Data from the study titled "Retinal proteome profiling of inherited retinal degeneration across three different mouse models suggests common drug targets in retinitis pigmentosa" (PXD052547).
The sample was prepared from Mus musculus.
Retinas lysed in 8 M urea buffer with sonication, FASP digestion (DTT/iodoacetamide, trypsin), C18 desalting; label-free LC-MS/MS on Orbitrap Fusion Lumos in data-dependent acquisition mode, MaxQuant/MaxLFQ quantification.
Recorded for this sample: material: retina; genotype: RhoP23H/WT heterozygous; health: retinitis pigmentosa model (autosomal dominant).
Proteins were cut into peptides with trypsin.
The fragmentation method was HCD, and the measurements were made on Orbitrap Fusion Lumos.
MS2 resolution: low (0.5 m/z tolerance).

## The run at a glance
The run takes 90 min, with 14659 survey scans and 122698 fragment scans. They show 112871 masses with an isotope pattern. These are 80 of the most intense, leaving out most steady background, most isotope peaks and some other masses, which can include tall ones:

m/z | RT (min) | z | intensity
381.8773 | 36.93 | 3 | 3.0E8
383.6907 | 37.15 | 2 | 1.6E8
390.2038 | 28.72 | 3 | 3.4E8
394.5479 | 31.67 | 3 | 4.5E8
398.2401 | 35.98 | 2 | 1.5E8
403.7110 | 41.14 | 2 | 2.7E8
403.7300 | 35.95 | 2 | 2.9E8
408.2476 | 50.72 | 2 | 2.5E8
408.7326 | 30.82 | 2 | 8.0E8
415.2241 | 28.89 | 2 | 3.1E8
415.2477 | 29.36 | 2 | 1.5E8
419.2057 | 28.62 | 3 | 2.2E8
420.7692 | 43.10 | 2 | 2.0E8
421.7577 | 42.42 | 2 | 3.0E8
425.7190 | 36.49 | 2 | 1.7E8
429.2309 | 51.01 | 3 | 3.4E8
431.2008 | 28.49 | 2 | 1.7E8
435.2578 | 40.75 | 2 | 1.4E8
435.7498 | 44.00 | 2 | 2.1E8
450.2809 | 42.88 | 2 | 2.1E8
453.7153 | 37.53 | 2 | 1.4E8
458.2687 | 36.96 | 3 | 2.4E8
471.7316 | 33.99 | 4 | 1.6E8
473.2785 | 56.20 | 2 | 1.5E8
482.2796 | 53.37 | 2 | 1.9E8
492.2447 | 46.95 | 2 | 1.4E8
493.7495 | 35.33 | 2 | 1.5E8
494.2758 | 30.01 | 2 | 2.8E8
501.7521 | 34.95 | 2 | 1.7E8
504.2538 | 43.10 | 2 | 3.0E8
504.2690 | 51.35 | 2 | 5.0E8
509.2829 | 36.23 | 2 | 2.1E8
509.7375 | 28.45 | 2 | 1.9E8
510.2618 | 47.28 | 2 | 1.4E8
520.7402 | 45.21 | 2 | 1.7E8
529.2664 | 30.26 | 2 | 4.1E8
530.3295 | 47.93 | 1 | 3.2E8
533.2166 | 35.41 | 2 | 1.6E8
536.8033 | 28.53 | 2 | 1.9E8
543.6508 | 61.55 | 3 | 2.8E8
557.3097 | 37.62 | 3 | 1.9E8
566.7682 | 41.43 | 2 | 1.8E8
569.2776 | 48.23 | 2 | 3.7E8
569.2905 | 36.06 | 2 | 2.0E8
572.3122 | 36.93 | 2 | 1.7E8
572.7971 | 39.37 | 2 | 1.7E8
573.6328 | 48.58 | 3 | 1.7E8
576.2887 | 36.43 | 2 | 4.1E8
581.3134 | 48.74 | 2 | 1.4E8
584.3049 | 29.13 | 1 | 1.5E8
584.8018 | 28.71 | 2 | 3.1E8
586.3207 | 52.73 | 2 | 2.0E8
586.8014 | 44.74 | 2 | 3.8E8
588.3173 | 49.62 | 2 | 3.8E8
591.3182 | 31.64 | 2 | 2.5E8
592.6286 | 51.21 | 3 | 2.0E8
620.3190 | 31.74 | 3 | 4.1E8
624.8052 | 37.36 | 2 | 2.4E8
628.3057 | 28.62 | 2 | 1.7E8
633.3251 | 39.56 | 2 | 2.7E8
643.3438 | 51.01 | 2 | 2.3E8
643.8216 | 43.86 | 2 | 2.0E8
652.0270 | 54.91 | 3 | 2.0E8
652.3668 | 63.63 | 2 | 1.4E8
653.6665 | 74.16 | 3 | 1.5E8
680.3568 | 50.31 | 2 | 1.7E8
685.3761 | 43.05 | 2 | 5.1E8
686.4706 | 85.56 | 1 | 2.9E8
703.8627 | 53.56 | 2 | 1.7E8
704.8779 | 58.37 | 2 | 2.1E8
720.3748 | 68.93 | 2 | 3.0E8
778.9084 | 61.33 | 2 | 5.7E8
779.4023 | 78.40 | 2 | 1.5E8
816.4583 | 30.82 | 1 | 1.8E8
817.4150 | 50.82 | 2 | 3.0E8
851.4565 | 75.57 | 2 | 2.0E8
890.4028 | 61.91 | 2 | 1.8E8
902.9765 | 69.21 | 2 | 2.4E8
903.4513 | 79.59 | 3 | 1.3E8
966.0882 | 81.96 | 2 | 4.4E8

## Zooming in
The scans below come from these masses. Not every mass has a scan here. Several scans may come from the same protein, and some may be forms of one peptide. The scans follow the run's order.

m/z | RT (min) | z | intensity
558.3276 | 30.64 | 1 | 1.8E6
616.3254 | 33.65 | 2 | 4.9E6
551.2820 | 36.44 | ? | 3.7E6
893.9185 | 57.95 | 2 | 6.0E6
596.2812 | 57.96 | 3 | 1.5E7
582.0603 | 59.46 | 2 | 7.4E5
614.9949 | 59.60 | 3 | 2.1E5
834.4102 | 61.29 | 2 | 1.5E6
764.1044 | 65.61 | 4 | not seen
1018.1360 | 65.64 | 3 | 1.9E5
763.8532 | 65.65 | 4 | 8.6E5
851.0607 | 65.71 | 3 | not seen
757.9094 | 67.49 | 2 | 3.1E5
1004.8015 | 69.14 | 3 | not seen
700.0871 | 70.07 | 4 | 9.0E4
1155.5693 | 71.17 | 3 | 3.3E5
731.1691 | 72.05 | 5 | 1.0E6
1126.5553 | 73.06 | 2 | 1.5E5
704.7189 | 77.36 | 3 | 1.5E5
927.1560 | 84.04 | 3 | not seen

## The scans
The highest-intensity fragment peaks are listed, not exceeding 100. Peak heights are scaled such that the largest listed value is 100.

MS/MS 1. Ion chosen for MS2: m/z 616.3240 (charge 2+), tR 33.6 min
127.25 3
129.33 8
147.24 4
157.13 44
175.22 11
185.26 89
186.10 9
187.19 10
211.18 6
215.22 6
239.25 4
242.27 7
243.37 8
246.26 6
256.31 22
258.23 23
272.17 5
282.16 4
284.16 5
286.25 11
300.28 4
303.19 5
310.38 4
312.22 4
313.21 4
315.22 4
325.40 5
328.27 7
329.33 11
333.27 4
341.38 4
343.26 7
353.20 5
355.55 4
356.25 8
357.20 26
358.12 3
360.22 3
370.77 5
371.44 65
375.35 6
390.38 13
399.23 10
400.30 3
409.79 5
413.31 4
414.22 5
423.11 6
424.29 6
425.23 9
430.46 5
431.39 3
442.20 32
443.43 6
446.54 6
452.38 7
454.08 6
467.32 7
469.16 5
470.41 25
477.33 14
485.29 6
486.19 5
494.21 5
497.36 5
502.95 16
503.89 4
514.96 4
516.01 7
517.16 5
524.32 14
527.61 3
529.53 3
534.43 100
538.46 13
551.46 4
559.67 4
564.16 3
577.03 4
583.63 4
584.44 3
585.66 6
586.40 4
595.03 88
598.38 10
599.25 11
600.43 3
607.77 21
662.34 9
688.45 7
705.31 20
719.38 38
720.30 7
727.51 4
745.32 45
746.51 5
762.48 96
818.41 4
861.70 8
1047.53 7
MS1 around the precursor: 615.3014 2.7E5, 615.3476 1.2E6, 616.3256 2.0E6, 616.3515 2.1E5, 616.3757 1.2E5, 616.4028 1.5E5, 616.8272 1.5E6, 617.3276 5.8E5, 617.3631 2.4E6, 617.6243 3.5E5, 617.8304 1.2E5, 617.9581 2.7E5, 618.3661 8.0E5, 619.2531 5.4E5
Top hit: LAADVGK(carb)GSSQR
Assignment confidence: 0.90
Protein: ADP/ATP translocase 1 (Slc25a4, P48962)
Fragment annotation: a2 or y1-H2O = 157.13 | y1 = 175.22 | b2 = 185.26 | b3 = 256.31 | y2-NH3 = 286.25 | a4 = 343.26 | b4 = 371.44 | y3 = 390.38 | b5-H2O = 452.38 | b5 = 470.41 | y4 = 477.33 | y10++ = 524.32 | y5 = 534.43 | prec-H2O++ = 607.77 | y6-NH3 = 688.45 | y7 = 762.48

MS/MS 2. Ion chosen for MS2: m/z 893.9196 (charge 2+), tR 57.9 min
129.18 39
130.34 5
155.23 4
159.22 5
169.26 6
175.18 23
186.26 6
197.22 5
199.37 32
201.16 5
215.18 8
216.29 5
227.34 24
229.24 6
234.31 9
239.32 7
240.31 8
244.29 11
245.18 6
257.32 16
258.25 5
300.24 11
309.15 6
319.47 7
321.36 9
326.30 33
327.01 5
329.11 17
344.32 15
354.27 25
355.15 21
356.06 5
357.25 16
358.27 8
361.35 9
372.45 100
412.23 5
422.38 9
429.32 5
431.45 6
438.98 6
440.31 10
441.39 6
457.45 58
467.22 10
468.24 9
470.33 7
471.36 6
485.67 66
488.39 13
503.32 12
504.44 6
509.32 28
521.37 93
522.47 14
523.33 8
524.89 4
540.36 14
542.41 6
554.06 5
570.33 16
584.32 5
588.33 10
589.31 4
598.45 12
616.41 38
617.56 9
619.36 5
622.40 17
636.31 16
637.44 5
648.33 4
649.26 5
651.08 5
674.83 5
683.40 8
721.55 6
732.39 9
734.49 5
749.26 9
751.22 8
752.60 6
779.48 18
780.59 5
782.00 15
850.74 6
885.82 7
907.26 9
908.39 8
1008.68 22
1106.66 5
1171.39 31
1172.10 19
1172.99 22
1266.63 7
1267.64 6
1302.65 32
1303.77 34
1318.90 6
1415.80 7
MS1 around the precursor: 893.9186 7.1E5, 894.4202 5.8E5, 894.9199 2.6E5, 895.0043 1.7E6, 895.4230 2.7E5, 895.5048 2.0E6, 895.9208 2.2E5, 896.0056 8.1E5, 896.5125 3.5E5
Top hit: KGADIMYTGTLDC(cam)WR
Assignment confidence: 0.99
Protein: ADP/ATP translocase 1 (Slc25a4, P48962)
Fragment annotation: immonium W = 159.22 | b2-NH3 = 169.26 | y1 = 175.18 | b2 = 186.26 | a3 = 229.24 | b3-H2O = 239.32 | b3-NH3 = 240.31 | b3 = 257.32 | a4 = 344.32 | b4-H2O = 354.27 | y2 = 361.35 | b4 = 372.45 | a5 = 457.45 | b5-H2O = 467.22 | y3-H2O = 503.32 | y3 = 521.37 | y3 iso1 = 522.47 | a6 = 588.33 | b6-H2O = 598.45 | b6 = 616.41 | b6 iso1 = 617.56 | y4-NH3 = 619.36 | y4 = 636.31 | y4 iso1 = 637.44 | y5-NH3 = 732.39 | b7 = 779.48 | b7 iso1 = 780.59 | y8 = 1008.68 | b12 = 1266.63 | b12 iso1 = 1267.64 | y10 = 1302.65 | y11 = 1415.80

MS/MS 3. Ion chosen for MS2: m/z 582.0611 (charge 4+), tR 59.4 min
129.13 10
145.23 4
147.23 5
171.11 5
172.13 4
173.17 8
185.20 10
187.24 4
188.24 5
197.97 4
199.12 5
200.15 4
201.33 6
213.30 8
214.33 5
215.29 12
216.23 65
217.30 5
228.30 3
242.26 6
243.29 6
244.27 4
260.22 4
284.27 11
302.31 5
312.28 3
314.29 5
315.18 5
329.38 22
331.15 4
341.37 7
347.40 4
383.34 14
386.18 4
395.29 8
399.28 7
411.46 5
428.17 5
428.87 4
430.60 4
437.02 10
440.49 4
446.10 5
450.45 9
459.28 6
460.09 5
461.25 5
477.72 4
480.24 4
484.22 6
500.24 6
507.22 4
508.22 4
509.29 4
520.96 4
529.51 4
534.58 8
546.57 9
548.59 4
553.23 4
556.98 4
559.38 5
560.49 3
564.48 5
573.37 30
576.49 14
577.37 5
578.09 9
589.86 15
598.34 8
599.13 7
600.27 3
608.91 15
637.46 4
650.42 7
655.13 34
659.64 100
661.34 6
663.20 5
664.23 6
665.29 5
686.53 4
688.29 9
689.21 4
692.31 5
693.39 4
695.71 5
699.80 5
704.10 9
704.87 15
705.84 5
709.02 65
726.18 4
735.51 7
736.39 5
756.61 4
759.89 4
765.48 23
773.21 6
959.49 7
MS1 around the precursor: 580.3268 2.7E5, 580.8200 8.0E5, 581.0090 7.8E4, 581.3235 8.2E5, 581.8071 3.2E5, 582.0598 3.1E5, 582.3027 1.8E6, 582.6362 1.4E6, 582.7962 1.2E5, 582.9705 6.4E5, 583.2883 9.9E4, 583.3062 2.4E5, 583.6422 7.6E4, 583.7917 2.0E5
Top hit: SDKDLETQVIQLNEQVHSLK as its M+1 isotope
Assignment confidence: 0.85
Protein: Microtubule-associated protein RP/EB family member 2 (Mapre2, Q8R001)
Fragment annotation: y1-H2O = 129.13 | y1 = 147.23 | b2-H2O = 185.20 | y2 = 260.22 | b3 = 331.15 | y11+++ = 437.02 | b4 = 446.10 | y4 = 484.22 | y14+++ = 546.57 | b5 = 559.38 | y10++ = 598.34 | y11++ = 655.13 | b6 = 688.29 | b6 iso1 = 689.21 | y12++ = 704.87

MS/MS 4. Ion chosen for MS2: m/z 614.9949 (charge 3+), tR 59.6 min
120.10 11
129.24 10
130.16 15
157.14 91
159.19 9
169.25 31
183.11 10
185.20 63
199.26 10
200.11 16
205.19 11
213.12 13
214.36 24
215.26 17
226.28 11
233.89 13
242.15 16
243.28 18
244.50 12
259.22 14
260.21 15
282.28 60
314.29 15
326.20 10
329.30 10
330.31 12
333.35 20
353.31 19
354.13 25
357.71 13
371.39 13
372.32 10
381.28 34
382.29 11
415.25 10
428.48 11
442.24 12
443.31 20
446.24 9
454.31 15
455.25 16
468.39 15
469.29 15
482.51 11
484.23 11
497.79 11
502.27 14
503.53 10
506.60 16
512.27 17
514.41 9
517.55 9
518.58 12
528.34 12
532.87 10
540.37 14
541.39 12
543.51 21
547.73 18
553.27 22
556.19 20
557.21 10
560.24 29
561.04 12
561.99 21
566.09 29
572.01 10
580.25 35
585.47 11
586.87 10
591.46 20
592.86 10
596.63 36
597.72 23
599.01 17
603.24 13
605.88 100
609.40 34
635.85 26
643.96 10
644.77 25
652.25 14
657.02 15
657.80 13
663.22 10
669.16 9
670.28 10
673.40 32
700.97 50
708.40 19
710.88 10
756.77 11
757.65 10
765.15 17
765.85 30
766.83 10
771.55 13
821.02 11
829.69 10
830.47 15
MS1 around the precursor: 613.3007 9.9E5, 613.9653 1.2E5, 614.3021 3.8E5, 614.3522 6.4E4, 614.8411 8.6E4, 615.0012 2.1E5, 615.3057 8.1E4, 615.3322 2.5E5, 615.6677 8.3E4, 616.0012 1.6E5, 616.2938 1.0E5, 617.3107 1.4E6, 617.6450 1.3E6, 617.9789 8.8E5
Top hit: ALEELQEAIAEKEELK
Assignment confidence: 0.90
Protein: Protein Hook homolog 1 (Hook1, Q8BIL5)
Fragment annotation: a2 = 157.14 | b2 = 185.20 | y2 = 260.21 | b3 = 314.29 | b4 = 443.31 | y10++ = 580.25 | prec-H2O+++ = 609.40 | y12++ = 700.97 | y13++ = 765.85

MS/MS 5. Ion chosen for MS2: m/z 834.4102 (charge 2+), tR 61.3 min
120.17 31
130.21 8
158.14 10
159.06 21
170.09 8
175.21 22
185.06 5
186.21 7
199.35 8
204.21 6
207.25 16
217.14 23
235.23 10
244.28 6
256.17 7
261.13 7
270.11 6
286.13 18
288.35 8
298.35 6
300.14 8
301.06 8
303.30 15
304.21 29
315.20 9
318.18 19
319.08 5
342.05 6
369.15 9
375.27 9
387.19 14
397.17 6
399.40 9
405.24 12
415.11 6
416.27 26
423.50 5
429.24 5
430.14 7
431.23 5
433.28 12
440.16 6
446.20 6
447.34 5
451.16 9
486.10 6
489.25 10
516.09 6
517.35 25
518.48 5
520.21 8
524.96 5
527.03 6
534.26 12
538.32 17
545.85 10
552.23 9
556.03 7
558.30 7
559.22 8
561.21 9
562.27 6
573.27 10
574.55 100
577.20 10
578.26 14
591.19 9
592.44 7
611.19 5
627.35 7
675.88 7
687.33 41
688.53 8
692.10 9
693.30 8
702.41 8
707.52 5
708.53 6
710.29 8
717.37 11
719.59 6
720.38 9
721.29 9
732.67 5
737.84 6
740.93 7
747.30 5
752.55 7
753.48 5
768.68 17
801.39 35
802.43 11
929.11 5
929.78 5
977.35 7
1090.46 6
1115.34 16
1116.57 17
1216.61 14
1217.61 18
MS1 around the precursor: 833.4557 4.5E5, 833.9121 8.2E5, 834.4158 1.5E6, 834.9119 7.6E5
Top hit: FSSETWQNLGTLQR as its M+1 isotope
Assignment confidence: 0.40
Competing matches: FSSETWQ(deam)NLGTLQR, 0.35; FSSETWQN(deam)LGTLQR, 0.10
Protein: Putative protein-lysine deacylase ABHD14B (Abhd14b, Q8VCR7)
Fragment annotation for the leading candidate: y1-NH3 = 158.14 | immonium W = 159.06 | y1 = 175.21 | a2 = 207.25 | b2-H2O = 217.14 | b2 = 235.23 | y2-NH3 = 286.13 | y2 = 303.30 | b3-H2O = 304.21 | y3 = 416.27 | b4-H2O = 433.28 | b4 = 451.16 | y4 = 517.35 | y4 iso1 = 518.48 | b5-H2O = 534.26 | b5 = 552.23 | y9++ = 558.30 | y5 = 574.55 | y6 = 687.33 | y6 iso1 = 688.53 | a6 = 710.29 | b6-H2O = 720.38 | y7 = 801.39 | y7 iso1 = 802.43 | y10 = 1216.61

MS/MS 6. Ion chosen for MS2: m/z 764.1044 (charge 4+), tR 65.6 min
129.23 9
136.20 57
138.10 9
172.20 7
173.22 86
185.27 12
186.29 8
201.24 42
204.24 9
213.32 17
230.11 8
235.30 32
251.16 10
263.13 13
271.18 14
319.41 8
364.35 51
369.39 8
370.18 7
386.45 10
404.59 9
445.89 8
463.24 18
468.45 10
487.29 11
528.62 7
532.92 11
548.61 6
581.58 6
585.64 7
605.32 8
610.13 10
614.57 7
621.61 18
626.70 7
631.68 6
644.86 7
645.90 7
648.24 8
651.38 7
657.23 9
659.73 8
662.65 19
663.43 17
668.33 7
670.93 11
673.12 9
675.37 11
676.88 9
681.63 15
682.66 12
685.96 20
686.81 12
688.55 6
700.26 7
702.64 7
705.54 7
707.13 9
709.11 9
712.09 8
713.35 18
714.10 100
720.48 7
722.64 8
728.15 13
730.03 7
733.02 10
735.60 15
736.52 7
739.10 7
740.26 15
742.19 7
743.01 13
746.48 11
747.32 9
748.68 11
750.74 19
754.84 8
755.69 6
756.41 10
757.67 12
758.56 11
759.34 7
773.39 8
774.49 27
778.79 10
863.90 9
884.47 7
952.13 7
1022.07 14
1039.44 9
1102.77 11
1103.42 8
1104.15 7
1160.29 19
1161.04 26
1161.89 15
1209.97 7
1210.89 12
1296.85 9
Top hit: SIYVGNVDYGATAEELEAHFHGC(cam)GSVN(deam)R
Assignment confidence: 0.65
Competing matches: SIYVGNVDYGATAEELEAHFHGC(cam)GSVNR as its M+1 isotope, 0.20
The extra dalton could be deamidation or an isotope peak.
Protein: Polyadenylate-binding protein 2 (Pabpn1, Q8CCS6)
Fragment annotation for the leading candidate: immonium Y = 136.20 | a2 = 173.22 | b2 = 201.24 | b3 = 364.35 | b4 = 463.24 | y6-H2O = 675.37 | a7 = 705.54 | b14-H2O++ = 712.09 | y13++ = 743.01 | y19++ = 1022.07 | y21++ = 1161.04 | y22++ = 1210.89

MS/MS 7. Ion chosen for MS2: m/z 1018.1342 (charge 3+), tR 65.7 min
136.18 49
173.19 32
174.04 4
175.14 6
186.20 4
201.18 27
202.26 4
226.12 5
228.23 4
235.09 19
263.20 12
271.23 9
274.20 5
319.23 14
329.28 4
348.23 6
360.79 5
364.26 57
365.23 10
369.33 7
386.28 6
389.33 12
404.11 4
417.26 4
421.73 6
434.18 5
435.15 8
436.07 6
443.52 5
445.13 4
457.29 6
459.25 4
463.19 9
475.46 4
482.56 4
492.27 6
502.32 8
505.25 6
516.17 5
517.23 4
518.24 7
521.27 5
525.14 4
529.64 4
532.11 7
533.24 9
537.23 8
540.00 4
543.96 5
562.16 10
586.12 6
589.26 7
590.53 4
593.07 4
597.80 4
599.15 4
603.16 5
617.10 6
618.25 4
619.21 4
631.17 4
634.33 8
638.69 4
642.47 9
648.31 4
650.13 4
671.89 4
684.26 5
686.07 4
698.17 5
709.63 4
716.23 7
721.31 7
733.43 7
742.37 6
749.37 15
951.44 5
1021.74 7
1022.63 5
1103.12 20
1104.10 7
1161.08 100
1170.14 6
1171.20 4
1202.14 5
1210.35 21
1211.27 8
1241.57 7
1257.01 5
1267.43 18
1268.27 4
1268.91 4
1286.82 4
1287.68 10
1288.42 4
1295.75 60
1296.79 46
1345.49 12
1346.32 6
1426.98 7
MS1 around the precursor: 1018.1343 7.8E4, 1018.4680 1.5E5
Top hit: SIYVGNVDYGATAEELEAHFHGC(cam)GSVNR
Assignment confidence: 0.99
Protein: Polyadenylate-binding protein 2 (Pabpn1, Q8CCS6)
Fragment annotation: immonium Y = 136.18 | a2 = 173.19 | y1 = 175.14 | b2 = 201.18 | y2-H2O = 271.23 | b3 = 364.26 | b3 iso1 = 365.23 | y4-H2O = 457.29 | b4 = 463.19 | b5-H2O = 502.32 | b6 = 634.33 | b7 = 733.43 | y7 = 749.37 | y19++ = 1021.74 | y20++ = 1103.12 | y22++ = 1210.35 | y11 = 1241.57 | y23++ = 1267.43 | y24++ = 1295.75 | y25++ = 1345.49

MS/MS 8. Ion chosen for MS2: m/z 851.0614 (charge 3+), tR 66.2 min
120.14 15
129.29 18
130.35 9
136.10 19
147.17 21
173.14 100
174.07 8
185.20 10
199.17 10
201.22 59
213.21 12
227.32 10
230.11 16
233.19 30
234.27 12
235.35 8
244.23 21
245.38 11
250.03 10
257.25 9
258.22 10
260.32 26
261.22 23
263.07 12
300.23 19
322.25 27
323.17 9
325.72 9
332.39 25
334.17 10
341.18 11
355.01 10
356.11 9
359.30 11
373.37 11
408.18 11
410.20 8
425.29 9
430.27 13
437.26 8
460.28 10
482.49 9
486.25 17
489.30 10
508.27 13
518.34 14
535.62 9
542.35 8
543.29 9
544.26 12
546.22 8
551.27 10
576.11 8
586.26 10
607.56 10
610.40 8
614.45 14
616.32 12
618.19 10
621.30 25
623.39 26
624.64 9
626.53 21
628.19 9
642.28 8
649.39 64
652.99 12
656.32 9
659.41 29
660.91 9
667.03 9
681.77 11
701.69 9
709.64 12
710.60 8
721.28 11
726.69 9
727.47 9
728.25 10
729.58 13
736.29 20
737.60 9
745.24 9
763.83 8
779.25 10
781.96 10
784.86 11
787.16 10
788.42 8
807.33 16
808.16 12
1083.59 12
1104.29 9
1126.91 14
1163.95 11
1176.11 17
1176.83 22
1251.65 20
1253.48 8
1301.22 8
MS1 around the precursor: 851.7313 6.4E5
Top hit: KPALGFYDTSEEN(deam)YQALDADFR
Assignment confidence: 0.30
Competing matches: KPALGFYDTSEENYQ(deam)ALDADFR, 0.30; KPALGFYDTSEENYQALDADFR as its M+1 isotope, 0.25
Protein: Cell division cycle 5-like protein (Cdc5l, Q6A068)
Fragment annotation for the leading candidate: immonium F = 120.14 | immonium Y = 136.10 | y2 = 322.25 | b4 = 410.20 | y3 = 437.26 | y4 = 508.27 | b6 = 614.45 | y5 = 623.39 | y6 or y12++ = 736.29 | y7 = 807.33

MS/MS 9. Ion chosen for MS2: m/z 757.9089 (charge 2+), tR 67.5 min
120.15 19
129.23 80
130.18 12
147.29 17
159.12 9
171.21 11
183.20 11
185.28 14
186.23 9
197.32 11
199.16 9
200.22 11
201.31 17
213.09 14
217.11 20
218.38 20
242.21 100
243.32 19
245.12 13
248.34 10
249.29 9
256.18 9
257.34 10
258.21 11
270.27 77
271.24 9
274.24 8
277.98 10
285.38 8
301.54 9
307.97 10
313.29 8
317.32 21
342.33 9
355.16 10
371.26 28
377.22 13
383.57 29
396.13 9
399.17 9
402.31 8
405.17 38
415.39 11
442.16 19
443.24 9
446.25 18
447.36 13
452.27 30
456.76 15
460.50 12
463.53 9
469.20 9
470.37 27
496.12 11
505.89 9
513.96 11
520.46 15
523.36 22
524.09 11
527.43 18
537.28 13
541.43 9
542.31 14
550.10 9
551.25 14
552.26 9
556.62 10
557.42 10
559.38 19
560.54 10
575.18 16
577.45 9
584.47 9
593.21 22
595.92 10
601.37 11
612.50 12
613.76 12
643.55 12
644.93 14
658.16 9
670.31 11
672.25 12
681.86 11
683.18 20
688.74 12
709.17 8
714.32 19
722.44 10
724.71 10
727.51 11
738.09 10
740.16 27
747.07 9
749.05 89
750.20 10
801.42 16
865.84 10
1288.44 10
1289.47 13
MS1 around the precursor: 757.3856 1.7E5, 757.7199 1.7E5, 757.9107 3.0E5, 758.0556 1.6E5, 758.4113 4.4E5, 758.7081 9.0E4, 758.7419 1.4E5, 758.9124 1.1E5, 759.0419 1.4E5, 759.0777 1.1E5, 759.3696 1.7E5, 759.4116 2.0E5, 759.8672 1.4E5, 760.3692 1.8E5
Top hit: QGAETVQELLEVAK
Assignment confidence: 0.99
Protein: Ectonucleoside triphosphate diphosphohydrolase 5 (Entpd5, Q9WUZ9)
Fragment annotation: y1-H2O = 129.23 | y1 = 147.29 | y2-H2O = 200.22 | y2 = 218.38 | b3 = 257.34 | y3 = 317.32 | y4 = 446.25 | b5-H2O = 469.20 | b5-NH3 = 470.37 | y5-H2O = 541.43 | y5 = 559.38 | b7 = 714.32 | prec-H2O++ = 749.05 | y7 = 801.42

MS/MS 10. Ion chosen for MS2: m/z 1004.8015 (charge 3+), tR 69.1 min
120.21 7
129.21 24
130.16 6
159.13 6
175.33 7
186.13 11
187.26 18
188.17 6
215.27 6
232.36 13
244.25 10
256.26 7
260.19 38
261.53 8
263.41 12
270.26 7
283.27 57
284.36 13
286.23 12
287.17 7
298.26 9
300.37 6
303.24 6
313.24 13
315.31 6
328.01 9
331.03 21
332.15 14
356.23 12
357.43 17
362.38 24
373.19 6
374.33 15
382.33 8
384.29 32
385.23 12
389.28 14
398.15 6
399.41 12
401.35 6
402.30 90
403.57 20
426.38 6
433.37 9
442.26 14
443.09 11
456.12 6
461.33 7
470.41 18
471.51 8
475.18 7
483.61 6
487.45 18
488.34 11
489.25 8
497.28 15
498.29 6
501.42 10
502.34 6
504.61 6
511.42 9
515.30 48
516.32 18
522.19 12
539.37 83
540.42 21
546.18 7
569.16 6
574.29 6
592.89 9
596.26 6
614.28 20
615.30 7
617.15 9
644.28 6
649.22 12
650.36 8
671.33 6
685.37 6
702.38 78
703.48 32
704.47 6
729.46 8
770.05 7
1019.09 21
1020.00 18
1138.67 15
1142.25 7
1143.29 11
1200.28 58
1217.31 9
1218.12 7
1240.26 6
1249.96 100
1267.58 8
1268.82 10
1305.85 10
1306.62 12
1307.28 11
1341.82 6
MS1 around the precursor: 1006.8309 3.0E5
Top hit: SGDAAIVDM(ox)VPGKPMC(cam)VESFSDYPPLGR as its M+1 isotope
Assignment confidence: 0.30
Protein: Elongation factor 1-alpha 1 (Eef1a1, P10126), if the peptide is right
Fragment annotation: immonium F = 120.21 | y1 = 175.33 | y2 = 232.36 | b3 = 260.19 | y5++ = 270.26 | b4-H2O = 313.24 | b4 = 331.03 | b5-H2O = 384.29 | b5-H2O iso1 = 385.23 | b5 = 402.30 | y4 = 442.26 | b6-H2O = 497.28 | b6-H2O iso1 = 498.29 | b6 = 515.30 | b6 iso1 = 516.32 | y5 = 539.37 | y5 iso1 = 540.42 | b7-H2O = 596.26 | b7 = 614.28 | b7 iso1 = 615.30 | y6-NH3 = 685.37 | y6 = 702.38 | y6 iso1 = 703.48 | b8 = 729.46 | y18++ = 1019.09 | y10 = 1138.67 | y20++ = 1142.25 | y11 = 1267.58 | y23++ = 1305.85

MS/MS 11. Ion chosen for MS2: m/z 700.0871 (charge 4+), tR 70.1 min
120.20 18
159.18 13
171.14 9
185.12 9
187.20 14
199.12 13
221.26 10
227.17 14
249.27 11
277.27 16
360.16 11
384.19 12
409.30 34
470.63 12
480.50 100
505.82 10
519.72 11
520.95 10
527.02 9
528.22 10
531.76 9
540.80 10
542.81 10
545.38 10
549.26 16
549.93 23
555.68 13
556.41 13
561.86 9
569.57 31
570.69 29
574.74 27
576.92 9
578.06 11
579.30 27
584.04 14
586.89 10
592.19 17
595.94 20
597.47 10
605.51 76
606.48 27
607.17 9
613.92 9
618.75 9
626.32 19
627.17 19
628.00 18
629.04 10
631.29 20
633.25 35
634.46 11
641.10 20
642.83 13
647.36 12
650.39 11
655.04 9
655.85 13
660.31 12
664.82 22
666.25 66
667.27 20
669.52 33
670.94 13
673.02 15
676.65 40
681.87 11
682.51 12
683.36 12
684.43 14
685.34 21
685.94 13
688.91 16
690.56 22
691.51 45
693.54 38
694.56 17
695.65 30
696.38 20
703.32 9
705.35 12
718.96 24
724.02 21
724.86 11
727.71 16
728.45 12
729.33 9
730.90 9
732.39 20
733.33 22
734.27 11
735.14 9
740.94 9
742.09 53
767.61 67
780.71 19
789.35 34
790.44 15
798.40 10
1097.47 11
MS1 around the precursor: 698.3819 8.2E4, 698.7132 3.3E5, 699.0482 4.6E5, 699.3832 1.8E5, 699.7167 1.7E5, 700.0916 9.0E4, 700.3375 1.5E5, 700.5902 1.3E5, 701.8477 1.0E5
Top hit: unknown

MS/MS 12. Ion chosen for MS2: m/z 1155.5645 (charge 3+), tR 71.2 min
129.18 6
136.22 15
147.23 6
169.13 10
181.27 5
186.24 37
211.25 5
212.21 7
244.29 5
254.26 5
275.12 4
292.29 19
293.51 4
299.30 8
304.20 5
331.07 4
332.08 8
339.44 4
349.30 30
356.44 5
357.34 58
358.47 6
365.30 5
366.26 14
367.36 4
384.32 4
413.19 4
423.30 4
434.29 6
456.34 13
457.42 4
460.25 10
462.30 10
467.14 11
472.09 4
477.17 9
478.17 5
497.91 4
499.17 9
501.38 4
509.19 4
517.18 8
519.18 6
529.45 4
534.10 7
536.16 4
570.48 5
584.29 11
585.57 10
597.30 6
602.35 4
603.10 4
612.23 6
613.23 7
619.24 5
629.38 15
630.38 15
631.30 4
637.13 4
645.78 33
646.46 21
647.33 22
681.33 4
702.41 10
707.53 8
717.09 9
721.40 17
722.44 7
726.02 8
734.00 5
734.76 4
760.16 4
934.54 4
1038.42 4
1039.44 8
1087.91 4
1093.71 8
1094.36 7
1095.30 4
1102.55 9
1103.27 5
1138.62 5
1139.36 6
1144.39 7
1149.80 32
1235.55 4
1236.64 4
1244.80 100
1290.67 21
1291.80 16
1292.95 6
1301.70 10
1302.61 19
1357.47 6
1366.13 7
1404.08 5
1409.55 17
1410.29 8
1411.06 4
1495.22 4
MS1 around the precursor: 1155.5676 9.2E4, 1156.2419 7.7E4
Top hit: GQYQGLSQDPN(deam)SLSNLDQDLPNNMIHQVPIK
Assignment confidence: 0.70
Competing matches: GQYQGLSQDPNSLSN(deam)LDQDLPNNMIHQVPIK, 0.10; GQYQGLSQ(deam)DPNSLSNLDQDLPNNMIHQVPIK, 0.10; GQYQGLSQDPNSLSNLDQ(deam)DLPNNMIHQVPIK, 0.05
The doubt is over which residue is modified.
Protein: UDP-glucose:glycoprotein glucosyltransferase 1 (Uggt1, Q6P5E4)
Fragment annotation for the leading candidate: y1-H2O = 129.18 | immonium Y = 136.22 | y1 = 147.23 | b2-NH3 = 169.13 | b2 = 186.24 | b3 = 349.30 | y3 = 357.34 | y3 iso1 = 358.47 | y4 = 456.34 | y4 iso1 = 457.42 | b4-NH3 = 460.25 | b4 = 477.17 | b5-NH3 = 517.18 | y5 = 584.29 | b6-H2O = 629.38 | b6-NH3 = 630.38 | b6-NH3 iso1 = 631.30 | y11++ = 645.78 | b6 = 647.33 | y12++ = 702.41 | y6 = 721.40 | y6 iso1 = 722.44 | y20++ = 1138.62 | prec-H2O+++ = 1149.80 | y22++ = 1244.80 | y11 = 1290.67 | y11 iso1 = 1291.80 | y23++ = 1302.61 | y24++ = 1366.13 | y25++ = 1409.55

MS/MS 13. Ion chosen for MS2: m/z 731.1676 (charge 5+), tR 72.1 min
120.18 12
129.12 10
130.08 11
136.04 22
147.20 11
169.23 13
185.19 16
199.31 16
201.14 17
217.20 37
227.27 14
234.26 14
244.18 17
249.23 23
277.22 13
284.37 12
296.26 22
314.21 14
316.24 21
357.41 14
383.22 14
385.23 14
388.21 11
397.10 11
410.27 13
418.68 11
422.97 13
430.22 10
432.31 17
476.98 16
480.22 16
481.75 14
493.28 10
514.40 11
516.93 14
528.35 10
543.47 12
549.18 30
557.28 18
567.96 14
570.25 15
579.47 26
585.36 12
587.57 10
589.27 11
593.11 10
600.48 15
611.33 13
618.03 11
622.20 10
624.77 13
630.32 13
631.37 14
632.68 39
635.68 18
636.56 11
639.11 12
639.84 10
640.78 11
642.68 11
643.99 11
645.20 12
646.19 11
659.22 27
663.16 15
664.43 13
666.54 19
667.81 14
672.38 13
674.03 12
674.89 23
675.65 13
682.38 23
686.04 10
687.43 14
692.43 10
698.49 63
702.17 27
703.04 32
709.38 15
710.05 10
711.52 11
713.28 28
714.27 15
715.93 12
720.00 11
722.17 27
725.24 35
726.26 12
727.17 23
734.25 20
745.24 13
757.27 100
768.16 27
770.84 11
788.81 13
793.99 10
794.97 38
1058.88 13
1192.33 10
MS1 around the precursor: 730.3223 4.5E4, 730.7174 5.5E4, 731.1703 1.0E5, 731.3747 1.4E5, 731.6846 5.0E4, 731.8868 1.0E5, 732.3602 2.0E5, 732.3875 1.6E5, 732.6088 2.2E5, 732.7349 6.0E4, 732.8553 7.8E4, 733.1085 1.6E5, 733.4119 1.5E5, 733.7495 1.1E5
Top hit: YPSSNPESPVVILYSEIGHEEFSNIHHQ(deam)LISK
Assignment confidence: 0.55
Competing matches: YPSSNPESPVVILYSEIGHEEFSN(deam)IHHQLISK, 0.30; YPSSNPESPVVILYSEIGHEEFSNIHHQLISK as its M+1 isotope, 0.10
Protein: UDP-glucose:glycoprotein glucosyltransferase 1 (Uggt1, Q6P5E4)
Fragment annotation for the leading candidate: immonium F = 120.18 | y1-H2O = 129.12 | immonium Y = 136.04 | y1 = 147.20 | y2-NH3 = 217.20 | y2 = 234.26 | b5 = 549.18 | y5 = 589.27 | y18+++ = 703.04 | y19+++ or b7-H2O = 757.27 | y20+++ = 794.97

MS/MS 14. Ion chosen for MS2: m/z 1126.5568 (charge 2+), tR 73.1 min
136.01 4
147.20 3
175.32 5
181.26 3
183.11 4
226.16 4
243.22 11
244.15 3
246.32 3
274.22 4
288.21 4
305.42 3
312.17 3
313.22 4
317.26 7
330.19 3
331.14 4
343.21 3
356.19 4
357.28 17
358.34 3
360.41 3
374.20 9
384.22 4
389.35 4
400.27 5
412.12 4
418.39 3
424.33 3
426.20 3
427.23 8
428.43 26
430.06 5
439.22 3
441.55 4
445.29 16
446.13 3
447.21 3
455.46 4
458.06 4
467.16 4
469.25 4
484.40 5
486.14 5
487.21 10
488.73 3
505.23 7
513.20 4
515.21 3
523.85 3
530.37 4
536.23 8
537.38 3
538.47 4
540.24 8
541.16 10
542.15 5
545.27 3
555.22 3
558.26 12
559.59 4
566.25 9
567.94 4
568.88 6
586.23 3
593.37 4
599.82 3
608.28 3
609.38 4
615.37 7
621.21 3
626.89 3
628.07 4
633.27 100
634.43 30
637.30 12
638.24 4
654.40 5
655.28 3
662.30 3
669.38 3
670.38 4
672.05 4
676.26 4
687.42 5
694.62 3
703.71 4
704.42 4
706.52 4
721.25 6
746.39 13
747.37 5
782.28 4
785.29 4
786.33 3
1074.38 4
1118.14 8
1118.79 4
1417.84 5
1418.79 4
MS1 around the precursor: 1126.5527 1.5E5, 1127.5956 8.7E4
Top hit: QNMAIYNPTMGVSVLPPYEK
Assignment confidence: 0.99
Protein: Nectin-1 (Nectin1, Q9JKF6)
Fragment annotation: immonium Y = 136.01 | y1 = 147.20 | b2-NH3 = 226.16 | b2 = 243.22 | b3-H2O = 356.19 | b3-NH3 = 357.28 | b3-NH3 iso1 = 358.34 | b3 = 374.20 | b4-H2O = 427.23 | y3 = 439.22 | b4 = 445.29 | b4 iso1 = 446.13 | y4 = 536.23 | y4 iso1 = 537.38 | b5-H2O = 540.24 | b5-NH3 = 541.16 | b5-NH3 iso1 = 542.15 | b5 = 558.26 | y5-H2O = 615.37 | y5 = 633.27 | y5 iso1 = 634.43 | b6-NH3 = 704.42 | b6 = 721.25 | y6 = 746.39 | y6 iso1 = 747.37 | y13 = 1417.84 | y13 iso1 = 1418.79

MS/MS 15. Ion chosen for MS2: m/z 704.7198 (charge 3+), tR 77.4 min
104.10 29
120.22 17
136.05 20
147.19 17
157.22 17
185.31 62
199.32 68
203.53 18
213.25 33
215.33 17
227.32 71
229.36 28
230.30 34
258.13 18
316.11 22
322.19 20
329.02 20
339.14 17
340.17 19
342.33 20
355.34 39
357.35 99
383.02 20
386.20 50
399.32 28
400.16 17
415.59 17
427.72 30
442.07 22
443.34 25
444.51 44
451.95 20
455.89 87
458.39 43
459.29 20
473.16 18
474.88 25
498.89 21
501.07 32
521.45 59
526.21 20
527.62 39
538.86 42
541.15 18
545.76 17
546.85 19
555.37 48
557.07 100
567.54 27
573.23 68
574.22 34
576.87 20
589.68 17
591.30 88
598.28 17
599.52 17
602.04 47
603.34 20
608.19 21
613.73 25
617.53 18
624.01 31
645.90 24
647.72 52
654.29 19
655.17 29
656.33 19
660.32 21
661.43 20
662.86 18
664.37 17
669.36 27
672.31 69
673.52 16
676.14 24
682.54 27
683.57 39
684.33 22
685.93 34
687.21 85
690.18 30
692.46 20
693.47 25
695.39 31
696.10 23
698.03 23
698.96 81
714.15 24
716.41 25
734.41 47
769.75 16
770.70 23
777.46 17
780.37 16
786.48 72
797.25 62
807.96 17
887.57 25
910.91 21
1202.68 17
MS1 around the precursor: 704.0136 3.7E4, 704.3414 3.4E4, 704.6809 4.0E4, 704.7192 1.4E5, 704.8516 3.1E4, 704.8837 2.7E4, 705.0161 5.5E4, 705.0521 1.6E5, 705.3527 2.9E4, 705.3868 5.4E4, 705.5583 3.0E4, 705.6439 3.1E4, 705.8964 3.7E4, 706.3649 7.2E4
Top hit: ILQEAQNLMALTNVDTPLK
Assignment confidence: 0.99
Protein: Cell division cycle 5-like protein (Cdc5l, Q6A068)
Fragment annotation: immonium M = 104.10 | y1 = 147.19 | a2 = 199.32 | b2 = 227.32 | b3 = 355.34 | y3 = 357.35 | y8++ = 444.51 | y4 = 458.39 | y9++ = 501.07 | b9++ = 521.45 | b5 = 555.37 | b10++ = 557.07 | y5 = 573.23 | y5 iso1 = 574.22 | y11++ = 602.04 | b11++ = 613.73 | y6 = 672.31 | b6 = 683.57 | prec-H2O+++ = 698.96 | b14++ or y14-H2O++ = 770.70 | b7-NH3 = 780.37 | y7 = 786.48 | y8 = 887.57 | y11 = 1202.68

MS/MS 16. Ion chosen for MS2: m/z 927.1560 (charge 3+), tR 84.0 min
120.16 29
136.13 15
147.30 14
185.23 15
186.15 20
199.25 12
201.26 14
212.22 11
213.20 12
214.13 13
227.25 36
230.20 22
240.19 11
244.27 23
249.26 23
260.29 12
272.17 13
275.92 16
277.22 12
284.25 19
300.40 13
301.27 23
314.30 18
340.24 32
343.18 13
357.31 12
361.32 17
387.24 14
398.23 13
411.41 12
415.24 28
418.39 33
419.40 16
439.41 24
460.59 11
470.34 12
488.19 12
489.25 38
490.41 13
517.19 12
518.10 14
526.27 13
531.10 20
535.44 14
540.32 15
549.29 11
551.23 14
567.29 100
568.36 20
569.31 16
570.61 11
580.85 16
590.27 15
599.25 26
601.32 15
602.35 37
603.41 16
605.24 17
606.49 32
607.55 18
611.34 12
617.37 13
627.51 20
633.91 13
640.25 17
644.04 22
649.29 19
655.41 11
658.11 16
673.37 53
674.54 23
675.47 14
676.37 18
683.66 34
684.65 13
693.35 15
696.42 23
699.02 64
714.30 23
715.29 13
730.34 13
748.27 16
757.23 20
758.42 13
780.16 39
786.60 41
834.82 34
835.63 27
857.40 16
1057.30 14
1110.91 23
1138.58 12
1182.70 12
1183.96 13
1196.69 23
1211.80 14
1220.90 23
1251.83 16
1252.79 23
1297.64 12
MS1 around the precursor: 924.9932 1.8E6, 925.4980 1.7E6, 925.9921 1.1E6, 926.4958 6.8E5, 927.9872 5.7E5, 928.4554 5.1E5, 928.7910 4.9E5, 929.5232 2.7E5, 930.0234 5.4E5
Top hit: unassigned

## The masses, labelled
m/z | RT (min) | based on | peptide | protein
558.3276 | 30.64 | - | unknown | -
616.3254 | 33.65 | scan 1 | LAADVGK(carb)GSSQR | Slc25a4
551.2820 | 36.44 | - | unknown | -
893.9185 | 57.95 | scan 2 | KGADIMYTGTLDC(cam)WR | Slc25a4
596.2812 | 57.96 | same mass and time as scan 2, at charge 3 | KGADIMYTGTLDC(cam)WR | Slc25a4
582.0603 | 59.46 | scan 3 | SDKDLETQVIQLNEQVHSLK as its M+1 isotope | Mapre2
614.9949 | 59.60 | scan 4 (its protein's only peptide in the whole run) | ALEELQEAIAEKEELK | Hook1 (rests on one peptide)
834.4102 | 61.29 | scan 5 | FSSETWQNLGTLQR as its M+1 isotope (modification uncertain) | Abhd14b
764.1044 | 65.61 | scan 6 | SIYVGNVDYGATAEELEAHFHGC(cam)GSVN(deam)R (uncertain) | Pabpn1
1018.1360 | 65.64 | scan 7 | SIYVGNVDYGATAEELEAHFHGC(cam)GSVNR | Pabpn1
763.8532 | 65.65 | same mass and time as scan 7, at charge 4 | SIYVGNVDYGATAEELEAHFHGC(cam)GSVNR | Pabpn1
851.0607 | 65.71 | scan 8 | KPALGFYDTSEEN(deam)YQALDADFR (modification uncertain) | Cdc5l
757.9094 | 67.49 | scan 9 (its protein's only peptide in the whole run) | QGAETVQELLEVAK | Entpd5 (rests on one peptide)
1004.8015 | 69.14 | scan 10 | SGDAAIVDM(ox)VPGKPMC(cam)VESFSDYPPLGR as its M+1 isotope (only a guess) | Eef1a1, if the peptide is right
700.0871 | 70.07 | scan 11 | unknown | -
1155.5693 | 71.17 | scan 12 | GQYQGLSQDPN(deam)SLSNLDQDLPNNMIHQVPIK (site uncertain) | Uggt1
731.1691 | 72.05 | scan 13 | YPSSNPESPVVILYSEIGHEEFSNIHHQ(deam)LISK (modification uncertain) | Uggt1
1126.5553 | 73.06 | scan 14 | QNMAIYNPTMGVSVLPPYEK | Nectin1
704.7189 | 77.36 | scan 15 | ILQEAQNLMALTNVDTPLK | Cdc5l
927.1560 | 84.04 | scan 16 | unknown | -

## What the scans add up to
- Scans 1 and 2: 2 peptides of ADP/ATP translocase 1 (Slc25a4, P48962). These scans cover residues 141-152 and 245-259 of its 298 residues.
- Scans 8 and 15: 2 peptides of Cell division cycle 5-like protein (Cdc5l, Q6A068). These scans cover residues 219-240 and 362-380 of its 802 residues.
- Scans 12 and 13: 2 peptides of UDP-glucose:glycoprotein glucosyltransferase 1 (Uggt1, Q6P5E4). These scans cover residues 186-217 and 1436-1466 of its 1551 residues.